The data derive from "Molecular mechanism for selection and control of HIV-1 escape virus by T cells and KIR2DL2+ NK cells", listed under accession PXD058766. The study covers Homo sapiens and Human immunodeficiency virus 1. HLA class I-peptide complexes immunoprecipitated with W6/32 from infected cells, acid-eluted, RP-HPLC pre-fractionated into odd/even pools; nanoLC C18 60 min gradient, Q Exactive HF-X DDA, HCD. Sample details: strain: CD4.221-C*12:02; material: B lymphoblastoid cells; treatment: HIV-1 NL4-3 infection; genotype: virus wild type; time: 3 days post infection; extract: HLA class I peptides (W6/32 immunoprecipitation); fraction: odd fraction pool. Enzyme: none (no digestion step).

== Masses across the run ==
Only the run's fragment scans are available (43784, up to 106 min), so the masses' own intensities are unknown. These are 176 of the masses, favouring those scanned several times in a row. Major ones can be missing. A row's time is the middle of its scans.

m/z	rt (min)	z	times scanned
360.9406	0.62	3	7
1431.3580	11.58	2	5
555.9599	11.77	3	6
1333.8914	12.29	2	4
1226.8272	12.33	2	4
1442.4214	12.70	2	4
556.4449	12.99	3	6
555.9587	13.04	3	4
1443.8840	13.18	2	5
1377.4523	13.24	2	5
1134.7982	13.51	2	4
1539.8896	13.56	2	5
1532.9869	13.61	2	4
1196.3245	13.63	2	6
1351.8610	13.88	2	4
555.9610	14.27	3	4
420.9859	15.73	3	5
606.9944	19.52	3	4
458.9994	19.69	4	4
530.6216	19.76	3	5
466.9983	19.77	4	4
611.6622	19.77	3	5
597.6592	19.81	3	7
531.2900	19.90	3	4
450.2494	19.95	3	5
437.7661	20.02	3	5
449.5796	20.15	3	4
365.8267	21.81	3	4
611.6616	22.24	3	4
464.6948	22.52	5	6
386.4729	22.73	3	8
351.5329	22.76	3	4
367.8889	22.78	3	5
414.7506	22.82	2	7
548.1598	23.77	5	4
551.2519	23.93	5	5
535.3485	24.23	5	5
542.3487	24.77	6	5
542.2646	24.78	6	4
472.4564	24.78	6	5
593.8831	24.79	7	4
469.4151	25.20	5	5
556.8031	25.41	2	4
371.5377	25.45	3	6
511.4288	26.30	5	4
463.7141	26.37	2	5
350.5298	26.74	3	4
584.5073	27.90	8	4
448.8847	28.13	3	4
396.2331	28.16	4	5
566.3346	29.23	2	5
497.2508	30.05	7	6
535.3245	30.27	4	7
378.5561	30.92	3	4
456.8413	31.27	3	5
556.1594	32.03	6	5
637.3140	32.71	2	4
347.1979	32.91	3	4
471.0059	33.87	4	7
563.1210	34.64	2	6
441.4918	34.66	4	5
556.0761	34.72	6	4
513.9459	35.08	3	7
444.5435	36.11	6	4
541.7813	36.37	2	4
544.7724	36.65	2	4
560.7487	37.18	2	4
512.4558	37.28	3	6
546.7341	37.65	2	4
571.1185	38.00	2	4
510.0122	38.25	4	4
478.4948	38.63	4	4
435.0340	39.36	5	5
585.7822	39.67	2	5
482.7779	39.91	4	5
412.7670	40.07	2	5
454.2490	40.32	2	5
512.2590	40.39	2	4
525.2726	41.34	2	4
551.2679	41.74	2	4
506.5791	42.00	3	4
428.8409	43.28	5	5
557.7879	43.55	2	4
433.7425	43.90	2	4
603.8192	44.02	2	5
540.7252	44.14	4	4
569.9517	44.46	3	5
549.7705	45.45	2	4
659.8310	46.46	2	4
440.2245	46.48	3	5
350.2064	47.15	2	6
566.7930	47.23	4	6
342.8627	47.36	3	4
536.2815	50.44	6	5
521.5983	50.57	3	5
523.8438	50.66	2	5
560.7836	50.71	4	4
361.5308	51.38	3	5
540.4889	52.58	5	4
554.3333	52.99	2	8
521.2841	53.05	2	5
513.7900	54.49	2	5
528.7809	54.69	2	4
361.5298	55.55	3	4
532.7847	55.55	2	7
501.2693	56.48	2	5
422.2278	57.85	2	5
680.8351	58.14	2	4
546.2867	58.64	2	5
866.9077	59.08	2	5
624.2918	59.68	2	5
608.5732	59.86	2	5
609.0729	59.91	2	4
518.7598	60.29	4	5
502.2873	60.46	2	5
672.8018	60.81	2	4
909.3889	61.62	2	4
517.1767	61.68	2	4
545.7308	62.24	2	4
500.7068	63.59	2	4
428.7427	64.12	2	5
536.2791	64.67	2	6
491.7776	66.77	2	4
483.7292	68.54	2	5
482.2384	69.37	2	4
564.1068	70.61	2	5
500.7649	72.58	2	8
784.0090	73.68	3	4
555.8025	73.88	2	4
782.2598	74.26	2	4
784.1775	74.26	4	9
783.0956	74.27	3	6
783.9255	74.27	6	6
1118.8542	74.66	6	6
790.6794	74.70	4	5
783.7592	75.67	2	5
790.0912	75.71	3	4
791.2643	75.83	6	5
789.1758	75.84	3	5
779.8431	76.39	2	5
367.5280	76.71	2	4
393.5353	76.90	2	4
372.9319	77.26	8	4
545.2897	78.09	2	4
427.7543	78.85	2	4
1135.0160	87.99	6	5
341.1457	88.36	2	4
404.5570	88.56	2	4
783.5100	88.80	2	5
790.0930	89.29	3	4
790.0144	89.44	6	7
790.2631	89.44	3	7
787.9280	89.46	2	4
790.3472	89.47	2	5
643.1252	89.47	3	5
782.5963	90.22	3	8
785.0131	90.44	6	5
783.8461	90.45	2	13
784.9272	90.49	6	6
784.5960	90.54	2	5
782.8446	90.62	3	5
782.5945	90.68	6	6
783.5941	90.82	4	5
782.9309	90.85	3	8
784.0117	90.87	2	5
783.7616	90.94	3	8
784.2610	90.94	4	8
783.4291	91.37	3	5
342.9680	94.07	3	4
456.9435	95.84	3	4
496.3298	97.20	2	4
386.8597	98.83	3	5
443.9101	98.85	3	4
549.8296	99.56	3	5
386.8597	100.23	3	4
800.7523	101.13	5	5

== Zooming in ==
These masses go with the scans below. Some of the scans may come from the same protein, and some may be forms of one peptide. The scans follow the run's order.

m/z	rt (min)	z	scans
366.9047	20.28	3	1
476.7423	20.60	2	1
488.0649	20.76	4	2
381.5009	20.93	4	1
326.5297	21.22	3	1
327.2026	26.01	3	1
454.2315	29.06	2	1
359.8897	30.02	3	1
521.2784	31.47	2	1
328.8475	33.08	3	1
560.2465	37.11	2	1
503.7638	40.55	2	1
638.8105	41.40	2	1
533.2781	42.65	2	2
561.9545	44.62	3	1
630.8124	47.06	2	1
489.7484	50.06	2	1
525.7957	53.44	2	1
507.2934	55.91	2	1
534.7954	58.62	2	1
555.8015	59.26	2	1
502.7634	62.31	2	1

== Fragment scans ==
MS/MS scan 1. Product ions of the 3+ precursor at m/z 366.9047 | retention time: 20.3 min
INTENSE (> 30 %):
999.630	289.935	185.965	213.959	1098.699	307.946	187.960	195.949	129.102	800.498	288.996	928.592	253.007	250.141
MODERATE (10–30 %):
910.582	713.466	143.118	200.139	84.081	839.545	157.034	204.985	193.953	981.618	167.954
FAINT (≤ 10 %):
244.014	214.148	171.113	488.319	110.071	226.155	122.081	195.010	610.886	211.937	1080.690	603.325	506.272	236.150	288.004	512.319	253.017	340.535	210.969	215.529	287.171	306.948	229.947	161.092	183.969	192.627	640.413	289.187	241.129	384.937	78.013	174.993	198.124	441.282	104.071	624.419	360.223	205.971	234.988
Best candidate: VAKSPKKAKAA 99%
Source protein: Histone H1.5 (H1-5, P16401)
Identified fragments:
999.630: y10
1098.699: precursor
800.498: y8
928.592: y9
910.582: y9-H2O
713.466: y7
143.118: a2
84.081: immonium K-NH3
981.618: y10-H2O
171.113: b2
488.319: y5
236.150: y5-NH3^2
287.171: AKS internal
161.092: y2
289.187: y3
441.282: KSPK internal
624.419: PKKAKA internal
360.223: y4

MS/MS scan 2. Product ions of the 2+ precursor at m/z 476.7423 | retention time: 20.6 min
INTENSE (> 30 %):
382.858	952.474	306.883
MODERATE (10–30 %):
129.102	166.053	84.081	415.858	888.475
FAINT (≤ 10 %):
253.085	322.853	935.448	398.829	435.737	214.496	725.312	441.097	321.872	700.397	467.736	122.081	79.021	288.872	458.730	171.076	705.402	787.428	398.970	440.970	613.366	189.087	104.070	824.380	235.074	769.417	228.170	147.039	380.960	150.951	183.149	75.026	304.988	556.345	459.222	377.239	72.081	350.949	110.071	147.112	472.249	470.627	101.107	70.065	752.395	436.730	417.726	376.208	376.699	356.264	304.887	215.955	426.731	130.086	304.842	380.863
Best candidate: KVKEAGSSM[+15.9949] 99%
Source protein: RRP15-like protein (RRP15, Q9Y3B9)
Identified fragments:
952.474: precursor
166.053: y1
84.081: immonium K-NH3
253.085: y2
725.312: y7
700.397: b7
467.736: precursor-H2O^2
787.428: b8
613.366: b6
189.087: y2-CH4SO
824.380: y8
235.074: y2-H2O
769.417: b8-H2O
228.170: b2
556.345: b5
72.081: immonium V
101.107: a1
356.264: b3

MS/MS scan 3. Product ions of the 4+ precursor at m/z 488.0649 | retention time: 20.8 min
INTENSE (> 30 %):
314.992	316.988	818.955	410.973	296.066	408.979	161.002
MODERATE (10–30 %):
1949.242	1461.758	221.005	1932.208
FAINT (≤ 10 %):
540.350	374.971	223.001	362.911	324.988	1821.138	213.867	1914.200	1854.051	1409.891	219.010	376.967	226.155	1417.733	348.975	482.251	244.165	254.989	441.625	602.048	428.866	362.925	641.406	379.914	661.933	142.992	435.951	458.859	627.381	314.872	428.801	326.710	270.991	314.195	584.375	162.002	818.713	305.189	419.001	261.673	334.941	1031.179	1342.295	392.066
Best candidate: KAKAAAKPKKATKSPAKPK 50% or KKAKAAAKPKKATKSPAKP 10%
The evidence is split between these peptides.
Source protein: Histone H1.5 (H1-5, P16401), if the peptide is right
Identified fragments (top candidate):
1949.242: precursor
540.350: y5
1821.138: y18
1409.891: b14
226.155: y2-H2O
244.165: y2
441.625: b13^3
661.933: b13^2
627.381: y6
326.710: b7-NH3^2
314.195: y6^2
305.189: y6-H2O^2

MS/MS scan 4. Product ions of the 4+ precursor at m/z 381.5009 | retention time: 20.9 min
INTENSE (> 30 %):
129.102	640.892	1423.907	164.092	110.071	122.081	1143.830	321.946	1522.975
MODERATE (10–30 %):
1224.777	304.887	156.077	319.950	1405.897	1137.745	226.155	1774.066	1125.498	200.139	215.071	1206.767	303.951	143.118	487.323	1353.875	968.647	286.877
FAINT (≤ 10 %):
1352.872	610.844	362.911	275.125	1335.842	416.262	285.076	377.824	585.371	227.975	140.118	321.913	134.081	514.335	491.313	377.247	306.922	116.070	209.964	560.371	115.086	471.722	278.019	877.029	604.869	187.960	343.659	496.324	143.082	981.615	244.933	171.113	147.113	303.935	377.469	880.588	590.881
Against scan 1, this peptide measures about 424.28 Da heavier. Shared peaks include that scan's b2. Shifted by that mass: scan 1's y2 to 585.371 (y6 here), y7 to 1137.745 (y11 here), y8 to 1224.777 (y12 here), y9 to 1352.872 (y13 here), y10 to 1423.907 (y14 here).
Best candidate: VAKSPKKAKAAAKPK 95%
Source protein: Histone H1.5 (H1-5, P16401)
Identified fragments:
129.102: y1-H2O
1423.907: y14
1522.975: precursor
1224.777: y12
1405.897: y14-H2O
1137.745: y11
226.155: y2-H2O
1206.767: y12-H2O
143.118: a2
1353.875: y13+i
1352.872: y13
1335.842: y13-NH3
585.371: y6
514.335: y5
377.247: precursor-NH3^4
496.324: b10-H2O^2
171.113: b2
147.113: y1

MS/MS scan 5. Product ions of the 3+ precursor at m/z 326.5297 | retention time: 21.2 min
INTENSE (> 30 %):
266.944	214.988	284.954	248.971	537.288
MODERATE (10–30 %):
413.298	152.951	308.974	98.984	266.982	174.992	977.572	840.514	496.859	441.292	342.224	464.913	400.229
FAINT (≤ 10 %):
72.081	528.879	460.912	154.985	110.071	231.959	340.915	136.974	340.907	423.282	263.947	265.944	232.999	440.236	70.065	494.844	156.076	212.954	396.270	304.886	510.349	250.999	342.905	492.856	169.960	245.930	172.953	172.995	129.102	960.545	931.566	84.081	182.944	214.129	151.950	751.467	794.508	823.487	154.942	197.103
Best candidate: RGKVPGRAH 99%
Source protein: Phosphatidylglycerophosphatase and protein-tyrosine phosphatase 1 (PTPMT1, Q8WUK0)
Identified fragments:
537.288: y5
413.298: a4
977.572: precursor
441.292: b4
342.224: b3
72.081: immonium V
110.071: immonium H
423.282: b4-H2O
440.236: y4
70.065: immonium P
156.076: y1
84.081: immonium K-NH3
214.129: b2
751.467: b7
197.103: b2-NH3

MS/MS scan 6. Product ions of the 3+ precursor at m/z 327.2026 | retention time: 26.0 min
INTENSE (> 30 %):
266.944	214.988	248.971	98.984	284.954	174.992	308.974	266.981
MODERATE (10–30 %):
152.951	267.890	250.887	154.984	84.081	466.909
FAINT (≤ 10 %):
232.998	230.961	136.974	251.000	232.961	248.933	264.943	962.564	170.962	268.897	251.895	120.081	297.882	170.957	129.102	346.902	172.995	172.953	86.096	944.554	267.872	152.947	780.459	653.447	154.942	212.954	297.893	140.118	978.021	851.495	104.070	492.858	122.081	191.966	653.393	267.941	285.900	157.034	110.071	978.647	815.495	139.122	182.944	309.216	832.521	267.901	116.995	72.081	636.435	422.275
Best candidate: KASGTIKKF 85%
Source protein: Protein mono-ADP-ribosyltransferase PARP6 (PARP6, Q2NL67)
Identified fragments:
84.081: immonium K-NH3
120.081: immonium F
86.096: immonium L/I
780.459: y7
851.495: y8
422.275: y3

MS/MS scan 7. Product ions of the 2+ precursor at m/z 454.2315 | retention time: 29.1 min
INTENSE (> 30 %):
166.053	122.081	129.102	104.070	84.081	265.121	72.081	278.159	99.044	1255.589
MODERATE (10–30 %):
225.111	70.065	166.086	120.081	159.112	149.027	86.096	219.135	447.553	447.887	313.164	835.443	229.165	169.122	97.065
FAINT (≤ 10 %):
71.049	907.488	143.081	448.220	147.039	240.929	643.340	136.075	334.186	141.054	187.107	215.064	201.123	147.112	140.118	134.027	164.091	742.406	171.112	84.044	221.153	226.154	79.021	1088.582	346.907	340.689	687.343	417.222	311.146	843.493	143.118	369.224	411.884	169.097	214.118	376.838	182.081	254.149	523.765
Best candidate: KKQEEVM[+15.9949] 20% or KSSSPGVVM[+15.9949] 10%
The evidence is split between these peptides.
Identified fragments (top candidate):
166.053: y1
84.081: immonium K-NH3
265.121: y2
72.081: immonium V
313.164: b5-H2O^2
643.340: b5
201.123: y2-CH4SO
742.406: b6
84.044: immonium E-H2O

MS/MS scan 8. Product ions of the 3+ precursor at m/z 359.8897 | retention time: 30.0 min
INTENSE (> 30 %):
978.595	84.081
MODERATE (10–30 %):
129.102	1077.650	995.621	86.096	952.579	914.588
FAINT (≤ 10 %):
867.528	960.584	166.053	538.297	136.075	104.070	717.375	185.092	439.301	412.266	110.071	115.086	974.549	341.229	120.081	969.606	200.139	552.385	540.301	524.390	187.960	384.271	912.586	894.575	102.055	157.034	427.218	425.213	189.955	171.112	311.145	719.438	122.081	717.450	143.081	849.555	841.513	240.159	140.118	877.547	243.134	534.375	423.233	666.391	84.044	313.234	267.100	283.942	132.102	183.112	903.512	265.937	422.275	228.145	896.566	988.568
Best candidate: RAIAKIRSY 90%
Source protein: Phosphatidylglycerophosphatase and protein-tyrosine phosphatase 1 (PTPMT1, Q8WUK0)
Identified fragments:
84.081: immonium K-NH3
1077.650: precursor
86.096: immonium L/I
538.297: y4
136.075: immonium Y
412.266: b4
341.229: b3
384.271: a4
425.213: y3
666.391: y5
313.234: a3
228.145: b2

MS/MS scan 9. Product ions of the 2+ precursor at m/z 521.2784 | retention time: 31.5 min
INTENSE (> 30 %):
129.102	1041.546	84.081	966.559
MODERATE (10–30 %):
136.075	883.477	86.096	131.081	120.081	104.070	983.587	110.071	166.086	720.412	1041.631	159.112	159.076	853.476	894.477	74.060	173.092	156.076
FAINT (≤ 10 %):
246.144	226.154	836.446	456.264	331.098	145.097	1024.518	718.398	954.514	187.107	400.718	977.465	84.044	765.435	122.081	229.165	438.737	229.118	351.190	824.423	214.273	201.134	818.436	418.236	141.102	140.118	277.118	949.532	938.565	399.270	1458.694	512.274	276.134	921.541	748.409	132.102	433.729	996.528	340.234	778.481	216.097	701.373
Best candidate: SAYKRAAQF 99%
Source protein: Cytoplasmic FMR1-interacting protein 1 (CYFIP1, Q7L576) (or a close relative)
Identified fragments:
1041.546: precursor
84.081: immonium K-NH3
136.075: immonium Y
883.477: y7
131.081: a2
120.081: immonium F
166.086: y1
720.412: y6
159.076: b2
954.514: y8
84.044: immonium Q-NH3
438.737: b8^2
277.118: y2-NH3
512.274: precursor-H2O^2
276.134: y2-H2O
748.409: b7
433.729: y7-NH3^2

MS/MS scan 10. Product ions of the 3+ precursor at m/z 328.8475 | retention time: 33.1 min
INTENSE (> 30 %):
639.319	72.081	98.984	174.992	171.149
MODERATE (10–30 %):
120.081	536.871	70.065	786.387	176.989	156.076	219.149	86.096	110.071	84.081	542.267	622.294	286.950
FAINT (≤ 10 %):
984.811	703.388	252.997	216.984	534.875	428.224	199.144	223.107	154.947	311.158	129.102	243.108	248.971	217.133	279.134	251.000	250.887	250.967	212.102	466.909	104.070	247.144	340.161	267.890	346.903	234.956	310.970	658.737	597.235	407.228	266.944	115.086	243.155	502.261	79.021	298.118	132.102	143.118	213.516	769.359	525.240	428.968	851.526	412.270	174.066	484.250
Best candidate: VVFPNGKSH 99%
Source protein: Phenylalanine--tRNA ligase beta subunit (FARSB, Q9NSD9)
Identified fragments:
639.319: y6
72.081: immonium V
171.149: a2
120.081: immonium F
70.065: immonium P
786.387: y7
156.076: y1
219.149: VF-CO internal
110.071: immonium H
84.081: immonium K-NH3
542.267: y5
622.294: y6-NH3
428.224: y4
199.144: b2
311.158: y6-H2O^2
243.108: y2
212.102: PN internal
247.144: VF internal
769.359: y7-NH3
525.240: y5-NH3
484.250: PNGKS internal

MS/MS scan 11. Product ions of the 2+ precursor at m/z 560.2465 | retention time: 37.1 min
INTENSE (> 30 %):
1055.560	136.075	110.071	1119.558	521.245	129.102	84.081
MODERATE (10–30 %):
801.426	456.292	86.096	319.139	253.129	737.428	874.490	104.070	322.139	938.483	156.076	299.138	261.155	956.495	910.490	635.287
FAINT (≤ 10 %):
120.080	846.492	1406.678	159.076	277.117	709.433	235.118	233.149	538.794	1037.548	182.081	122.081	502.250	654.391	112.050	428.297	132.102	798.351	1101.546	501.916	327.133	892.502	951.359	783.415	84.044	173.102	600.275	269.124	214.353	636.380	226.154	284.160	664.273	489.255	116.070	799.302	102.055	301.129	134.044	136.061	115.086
Best candidate: SAYYNPGNPH 99%
Source protein: WW domain-binding protein 2 (WBP2, Q969T9)
Identified fragments:
136.075: immonium Y
110.071: immonium H
521.245: y5
253.129: y2
322.139: b3
156.076: y1
635.287: y6
159.076: b2
235.118: y2-H2O
798.351: y7
269.124: NPG internal

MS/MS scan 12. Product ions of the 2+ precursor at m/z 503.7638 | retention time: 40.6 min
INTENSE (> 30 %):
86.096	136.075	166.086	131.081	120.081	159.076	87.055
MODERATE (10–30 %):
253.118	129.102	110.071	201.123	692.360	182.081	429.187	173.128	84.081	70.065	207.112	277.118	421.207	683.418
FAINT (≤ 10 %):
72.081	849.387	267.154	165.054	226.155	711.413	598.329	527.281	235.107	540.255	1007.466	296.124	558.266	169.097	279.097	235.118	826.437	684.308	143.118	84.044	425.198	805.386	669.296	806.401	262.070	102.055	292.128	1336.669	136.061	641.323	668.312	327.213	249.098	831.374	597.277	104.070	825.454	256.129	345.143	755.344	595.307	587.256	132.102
Best candidate: ISNPKTAEF 95%
Source protein: Phenylalanine--tRNA ligase beta subunit (FARSB, Q9NSD9)
Identified fragments:
86.096: immonium L/I
166.086: y1
120.081: immonium F
87.055: immonium N
201.123: b2
692.360: y6
173.128: a2
84.081: immonium K-NH3
70.065: immonium P
277.118: y2-H2O
527.281: PKTAE internal
84.044: immonium E-H2O
806.401: y7
102.055: immonium E
595.307: y5
Probably mixed in: SAYQHPASF/2 at m/z 504.23, with b2 159.076, y2 253.118, y4 421.207, y5 558.266, b5 587.256, b6 684.308, b7 755.344, y7 849.387

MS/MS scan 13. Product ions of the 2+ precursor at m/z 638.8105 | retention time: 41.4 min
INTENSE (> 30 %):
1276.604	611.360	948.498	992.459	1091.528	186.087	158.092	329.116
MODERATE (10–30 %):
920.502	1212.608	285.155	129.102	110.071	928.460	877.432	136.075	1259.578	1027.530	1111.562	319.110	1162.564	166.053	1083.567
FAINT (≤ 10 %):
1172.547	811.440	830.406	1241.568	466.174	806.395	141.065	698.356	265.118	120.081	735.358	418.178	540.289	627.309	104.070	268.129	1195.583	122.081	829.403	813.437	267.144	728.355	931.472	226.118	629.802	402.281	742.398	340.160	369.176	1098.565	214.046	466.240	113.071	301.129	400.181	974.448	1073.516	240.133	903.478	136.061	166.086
Best candidate: NAVDAARLHYM[+15.9949] 99%
Source protein: WASH complex subunit 4 (WASHC4, Q2M389)
Identified fragments:
1276.604: precursor
948.498: b9
992.459: y8
1091.528: y9
186.087: b2
158.092: a2
329.116: y2
920.502: a9
285.155: b3
110.071: immonium H
928.460: y8-CH4SO
877.432: y7
136.075: immonium Y
1027.530: y9-CH4SO
1111.562: b10
1162.564: y10
166.053: y1
1083.567: a10
811.440: b8
466.174: y3
806.395: y6
698.356: b7
265.118: y2-CH4SO
735.358: y5
268.129: b3-NH3
813.437: y7-CH4SO
267.144: b3-H2O
931.472: b9-NH3
629.802: precursor-H2O^2
742.398: y6-CH4SO
1098.565: y10-CH4SO
466.240: b9-NH3^2
301.129: HY internal
400.181: b4
974.448: y8-H2O
1073.516: y9-H2O

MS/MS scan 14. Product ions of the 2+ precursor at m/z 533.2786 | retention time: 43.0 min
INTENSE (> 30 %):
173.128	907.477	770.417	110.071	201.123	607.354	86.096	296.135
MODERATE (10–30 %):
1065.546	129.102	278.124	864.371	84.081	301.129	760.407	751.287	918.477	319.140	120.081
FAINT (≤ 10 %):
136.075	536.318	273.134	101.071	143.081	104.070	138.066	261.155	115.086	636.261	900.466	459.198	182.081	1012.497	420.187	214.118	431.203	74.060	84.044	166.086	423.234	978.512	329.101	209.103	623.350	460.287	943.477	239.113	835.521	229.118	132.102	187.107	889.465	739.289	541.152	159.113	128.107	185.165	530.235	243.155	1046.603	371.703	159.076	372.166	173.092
Best candidate: SAHYALTRF 99%
Source protein: Cytoplasmic FMR1-interacting protein 1 (CYFIP1, Q7L576)
Identified fragments:
907.477: y7
770.417: y6
110.071: immonium H
607.354: y5
86.096: immonium L/I
296.135: b3
1065.546: precursor
278.124: b3-H2O
301.129: HY internal
120.081: immonium F
136.075: immonium Y
536.318: y4
273.134: HY-CO internal
900.466: b8
459.198: b4
431.203: a4
74.060: immonium T
166.086: y1
423.234: y3
978.512: y8
209.103: AH internal
889.465: y7-H2O
530.235: b5
159.076: b2
372.166: AHY internal

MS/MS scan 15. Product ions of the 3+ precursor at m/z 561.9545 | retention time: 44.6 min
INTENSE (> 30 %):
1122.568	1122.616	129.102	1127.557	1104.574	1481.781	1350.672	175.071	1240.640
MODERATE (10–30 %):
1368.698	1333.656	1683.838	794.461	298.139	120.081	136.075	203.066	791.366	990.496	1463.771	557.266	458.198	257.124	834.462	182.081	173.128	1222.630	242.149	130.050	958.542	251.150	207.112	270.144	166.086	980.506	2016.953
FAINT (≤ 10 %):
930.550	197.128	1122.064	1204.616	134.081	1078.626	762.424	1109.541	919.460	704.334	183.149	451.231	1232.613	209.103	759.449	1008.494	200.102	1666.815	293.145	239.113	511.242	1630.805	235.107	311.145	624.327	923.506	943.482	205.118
Best candidate: DSIQLHAKSFVSNHT 99%
Source protein: Probable G-protein coupled receptor 174 (GPR174, Q9BXC1)
Identified fragments:
1127.557: y10
1481.781: y13
175.071: a2
1240.640: y11
1368.698: y12
1683.838: precursor
298.139: b3-H2O
120.081: immonium F
203.066: b2
791.366: y7
990.496: y9
1463.771: y13-H2O
557.266: y5
458.198: y4
257.124: y2
1222.630: y11-H2O
980.506: b9
1109.541: y10-H2O
919.460: y8
704.334: y6
451.231: y8-H2O^2
239.113: y2-H2O

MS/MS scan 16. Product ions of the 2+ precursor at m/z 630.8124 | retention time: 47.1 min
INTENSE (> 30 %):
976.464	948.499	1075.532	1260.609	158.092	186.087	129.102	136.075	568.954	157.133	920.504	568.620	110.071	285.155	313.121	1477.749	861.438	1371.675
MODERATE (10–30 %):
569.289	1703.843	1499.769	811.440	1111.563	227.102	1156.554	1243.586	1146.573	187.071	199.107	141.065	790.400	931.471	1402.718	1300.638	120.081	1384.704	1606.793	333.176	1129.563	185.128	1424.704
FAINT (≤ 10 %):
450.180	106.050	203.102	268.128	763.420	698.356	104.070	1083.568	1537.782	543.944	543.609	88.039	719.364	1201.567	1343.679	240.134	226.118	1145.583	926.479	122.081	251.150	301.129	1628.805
Relative to scan 13, this peptide measures about 16.00 Da lighter. The peaks in common include that scan's b2, b3, b7, b8, b9 and b10. Shifted by that mass: that scan's y2 to 313.121, y3 to 450.180, y5 to 719.364, y6 to 790.400, y7 to 861.438.
Best candidate: NAVDAARLHYM 99%
Source protein: WASH complex subunit 4 (WASHC4, Q2M389)
Identified fragments:
976.464: y8
948.499: b9
1075.532: y9
1260.609: precursor
158.092: a2
186.087: b2
136.075: immonium Y
920.504: a9
110.071: immonium H
285.155: b3
313.121: y2
861.438: y7
811.440: b8
1111.563: b10
1146.573: y10
187.071: DA internal
790.400: y6
931.471: b9-NH3
450.180: y3
268.128: b3-NH3
698.356: b7
1083.568: a10
88.039: immonium D
719.364: y5
251.150: LH internal
301.129: HY internal

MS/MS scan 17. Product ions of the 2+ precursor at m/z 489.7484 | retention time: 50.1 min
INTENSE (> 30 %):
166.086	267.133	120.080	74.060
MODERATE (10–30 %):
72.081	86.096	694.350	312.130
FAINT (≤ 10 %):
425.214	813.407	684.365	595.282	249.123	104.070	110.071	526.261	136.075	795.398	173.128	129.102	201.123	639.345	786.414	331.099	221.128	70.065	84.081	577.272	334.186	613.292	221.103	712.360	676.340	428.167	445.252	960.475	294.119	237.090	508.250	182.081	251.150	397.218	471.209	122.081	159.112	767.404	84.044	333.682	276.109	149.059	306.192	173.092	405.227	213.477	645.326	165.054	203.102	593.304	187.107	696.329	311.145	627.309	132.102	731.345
Best candidate: SSHLTSVTF 99%
Source protein: Probable E3 ubiquitin-protein ligase HECTD4 (HECTD4, Q9Y4D8)
Identified fragments:
166.086: y1
267.133: y2
120.080: immonium F
74.060: immonium T
72.081: immonium V
86.096: immonium L/I
694.350: b7-H2O
312.130: b3
425.214: b4
813.407: b8
684.365: a7
595.282: b6-H2O
249.123: y2-H2O
110.071: immonium H
526.261: b5
795.398: b8-H2O
173.128: VT-CO internal
201.123: VT internal
786.414: y7-H2O
613.292: b6
712.360: b7
294.119: b3-H2O
508.250: b5-H2O
251.150: HL internal
397.218: a4
159.112: SV-CO internal
187.107: SV internal

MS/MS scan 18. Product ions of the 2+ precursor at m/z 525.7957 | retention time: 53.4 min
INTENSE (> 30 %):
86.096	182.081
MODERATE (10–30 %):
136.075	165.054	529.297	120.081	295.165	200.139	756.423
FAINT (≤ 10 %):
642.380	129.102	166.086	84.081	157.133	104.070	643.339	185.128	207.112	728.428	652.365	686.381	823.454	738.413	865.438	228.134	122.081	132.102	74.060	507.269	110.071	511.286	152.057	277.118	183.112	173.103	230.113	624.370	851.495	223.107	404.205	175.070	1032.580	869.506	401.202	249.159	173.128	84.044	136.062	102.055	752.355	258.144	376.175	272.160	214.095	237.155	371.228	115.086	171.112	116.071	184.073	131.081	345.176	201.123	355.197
Best candidate: AISSGLNILY 95%
Source protein: Probable E3 ubiquitin-protein ligase HECTD4 (HECTD4, Q9Y4D8)
Identified fragments:
86.096: immonium L/I
182.081: y1
136.075: immonium Y
529.297: b6
295.165: y2
200.139: LN-CO internal
756.423: b8
157.133: a2
643.339: b7
185.128: b2
728.428: a8
738.413: b8-H2O
228.134: LN internal
511.286: b6-H2O
183.112: IS-H2O internal
851.495: b9-H2O
175.070: SS internal
869.506: b9
173.128: IS-CO internal
258.144: SGL internal
272.160: b3
171.112: GL internal
345.176: ISSG internal
201.123: IS internal

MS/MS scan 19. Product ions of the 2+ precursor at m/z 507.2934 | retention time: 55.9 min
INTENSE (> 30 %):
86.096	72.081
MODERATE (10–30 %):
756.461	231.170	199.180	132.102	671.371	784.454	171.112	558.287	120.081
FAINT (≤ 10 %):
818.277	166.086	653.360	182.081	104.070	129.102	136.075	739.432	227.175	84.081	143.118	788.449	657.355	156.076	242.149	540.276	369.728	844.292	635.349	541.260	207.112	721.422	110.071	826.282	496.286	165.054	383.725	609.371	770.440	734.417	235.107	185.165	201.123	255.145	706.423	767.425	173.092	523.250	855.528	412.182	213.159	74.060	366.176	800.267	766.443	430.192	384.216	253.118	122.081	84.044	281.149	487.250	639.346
Best candidate: VAAYLIQVH 99%
Source protein: Phosphatidylglycerophosphatase and protein-tyrosine phosphatase 1 (PTPMT1, Q8WUK0)
Identified fragments:
86.096: immonium L/I
72.081: immonium V
199.180: LI-CO internal
171.112: b2
136.075: immonium Y
227.175: LI internal
143.118: a2
156.076: y1
242.149: b3
207.112: AY-CO internal
110.071: immonium H
496.286: y4
609.371: y5
235.107: AY internal
255.145: y2
366.176: y3-NH3
84.044: immonium Q-NH3

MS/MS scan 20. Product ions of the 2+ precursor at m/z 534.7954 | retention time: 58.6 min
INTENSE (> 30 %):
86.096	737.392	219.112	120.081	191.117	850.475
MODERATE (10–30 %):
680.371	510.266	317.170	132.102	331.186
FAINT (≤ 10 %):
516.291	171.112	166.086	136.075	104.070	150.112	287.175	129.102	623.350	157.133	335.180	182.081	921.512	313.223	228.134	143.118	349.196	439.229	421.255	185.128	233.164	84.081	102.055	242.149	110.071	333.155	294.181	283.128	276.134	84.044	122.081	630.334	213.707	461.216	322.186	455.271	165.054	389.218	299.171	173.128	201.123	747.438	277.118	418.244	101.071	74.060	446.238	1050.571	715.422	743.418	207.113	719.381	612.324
Best candidate: FAIGGIARTY 99%
Source protein: AP-4 complex subunit beta-1 (AP4B1, Q9Y6B7)
Identified fragments:
86.096: immonium L/I
737.392: y7
219.112: b2
120.081: immonium F
191.117: a2
850.475: y8
680.371: y6
510.266: y4
171.112: IG internal
136.075: immonium Y
623.350: y5
157.133: AI-CO internal
182.081: y1
921.512: y9
228.134: IGG internal
143.118: IG-CO internal
439.229: y3
185.128: AI internal
242.149: AIG internal
283.128: y2
389.218: b4
299.171: AIGG internal
418.244: a5
74.060: immonium T
446.238: b5
719.381: y7-H2O

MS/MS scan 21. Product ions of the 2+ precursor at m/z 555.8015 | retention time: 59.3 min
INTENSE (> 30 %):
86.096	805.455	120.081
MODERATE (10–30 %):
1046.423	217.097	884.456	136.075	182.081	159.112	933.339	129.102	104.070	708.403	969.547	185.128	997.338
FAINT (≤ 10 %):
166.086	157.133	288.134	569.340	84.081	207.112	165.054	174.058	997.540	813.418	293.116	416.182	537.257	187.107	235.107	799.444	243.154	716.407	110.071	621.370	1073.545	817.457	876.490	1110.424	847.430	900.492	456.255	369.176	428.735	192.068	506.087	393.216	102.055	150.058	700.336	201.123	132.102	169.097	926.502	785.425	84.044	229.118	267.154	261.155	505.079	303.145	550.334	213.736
Best candidate: FSAPSALRVY 99%
Source protein: Serine/threonine-protein phosphatase 2A regulatory subunit B'' subunit gamma (PPP2R3C, Q969Q6)
Identified fragments:
86.096: immonium L/I
805.455: y7
120.081: immonium F
217.097: b2-H2O
136.075: immonium Y
182.081: y1
708.403: y6
185.128: AL internal
157.133: AL-CO internal
288.134: b3-H2O
207.112: a2
813.418: b8-NH3
235.107: b2
621.370: y5
876.490: y8
456.255: b9-H2O^2
169.097: AP internal
550.334: y4

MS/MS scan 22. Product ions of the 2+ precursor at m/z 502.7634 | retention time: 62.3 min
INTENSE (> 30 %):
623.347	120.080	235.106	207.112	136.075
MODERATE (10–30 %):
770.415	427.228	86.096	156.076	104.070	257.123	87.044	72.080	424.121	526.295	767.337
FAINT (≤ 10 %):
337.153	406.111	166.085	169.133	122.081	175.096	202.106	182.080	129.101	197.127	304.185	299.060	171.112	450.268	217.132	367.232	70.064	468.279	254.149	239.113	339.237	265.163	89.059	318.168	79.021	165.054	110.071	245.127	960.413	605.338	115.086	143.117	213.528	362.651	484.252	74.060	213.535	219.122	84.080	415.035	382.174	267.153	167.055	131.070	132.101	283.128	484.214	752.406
Best candidate: YAFPVGLTH 99%
Source protein: ATP-dependent RNA helicase DDX51 (DDX51, Q8N8A6)
Identified fragments:
623.347: y6
120.080: immonium F
235.106: b2
207.112: a2
136.075: immonium Y
770.415: y7
427.228: y4
86.096: immonium L/I
156.076: y1
257.123: y2
72.080: immonium V
526.295: y5
169.133: PV-CO internal
197.127: PV internal
171.112: GL internal
217.132: FP-CO internal
367.232: PVGL internal
70.064: immonium P
468.279: PVGLT internal
254.149: PVG internal
239.113: y2-H2O
110.071: immonium H
245.127: FP internal
605.338: y6-H2O
143.117: GL-CO internal
74.060: immonium T
382.174: b3
752.406: y7-H2O

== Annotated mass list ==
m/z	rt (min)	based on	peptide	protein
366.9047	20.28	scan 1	VAKSPKKAKAA	H1-5
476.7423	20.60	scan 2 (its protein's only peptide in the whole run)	KVKEAGSSM[+15.9949]	RRP15 (rests on one peptide)
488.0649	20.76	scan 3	KAKAAAKPKKATKSPAKPK (only a guess)	H1-5, if the peptide is right
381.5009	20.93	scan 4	VAKSPKKAKAAAKPK	H1-5
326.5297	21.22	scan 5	RGKVPGRAH	PTPMT1
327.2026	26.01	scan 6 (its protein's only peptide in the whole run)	KASGTIKKF	PARP6 (rests on one peptide)
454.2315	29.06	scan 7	KKQEEVM[+15.9949] (only a guess)	-
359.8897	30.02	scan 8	RAIAKIRSY	PTPMT1
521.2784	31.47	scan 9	SAYKRAAQF	CYFIP1 (or a close relative)
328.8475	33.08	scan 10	VVFPNGKSH	FARSB
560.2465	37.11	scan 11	SAYYNPGNPH	WBP2
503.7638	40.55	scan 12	ISNPKTAEF	FARSB
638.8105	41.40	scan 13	NAVDAARLHYM[+15.9949]	WASHC4
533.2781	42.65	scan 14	SAHYALTRF	CYFIP1
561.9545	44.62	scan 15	DSIQLHAKSFVSNHT	GPR174
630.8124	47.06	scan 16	NAVDAARLHYM	WASHC4
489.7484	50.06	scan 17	SSHLTSVTF	HECTD4
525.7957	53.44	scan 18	AISSGLNILY	HECTD4
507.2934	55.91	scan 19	VAAYLIQVH	PTPMT1
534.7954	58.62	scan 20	FAIGGIARTY	AP4B1
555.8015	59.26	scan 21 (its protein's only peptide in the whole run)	FSAPSALRVY	PPP2R3C (rests on one peptide)
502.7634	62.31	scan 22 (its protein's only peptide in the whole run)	YAFPVGLTH	DDX51 (rests on one peptide)

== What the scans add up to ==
- Scans 1 and 4: 2 peptides of Histone H1.5 (H1-5, P16401). These scans cover residues 170-184 of its 226 residues. Scan 3 may belong here too.
- Scans 5, 8 and 19: 3 peptides of Phosphatidylglycerophosphatase and protein-tyrosine phosphatase 1 (PTPMT1, Q8WUK0). These scans cover residues 26-34, 143-151 and 160-168 of its 201 residues.
- Scans 9 and 14: 2 peptides of Cytoplasmic FMR1-interacting protein 1 (CYFIP1, Q7L576). These scans cover residues 186-194 and 674-682 of its 1253 residues. 1 of the peptides could also come from a close relative.
- Scans 10 and 12: 2 peptides of Phenylalanine--tRNA ligase beta subunit (FARSB, Q9NSD9). These scans cover residues 289-297 and 439-447 of its 589 residues.
- Scans 17 and 18: 2 peptides of Probable E3 ubiquitin-protein ligase HECTD4 (HECTD4, Q9Y4D8). These scans cover residues 340-349 and 1957-1965 of its 3996 residues.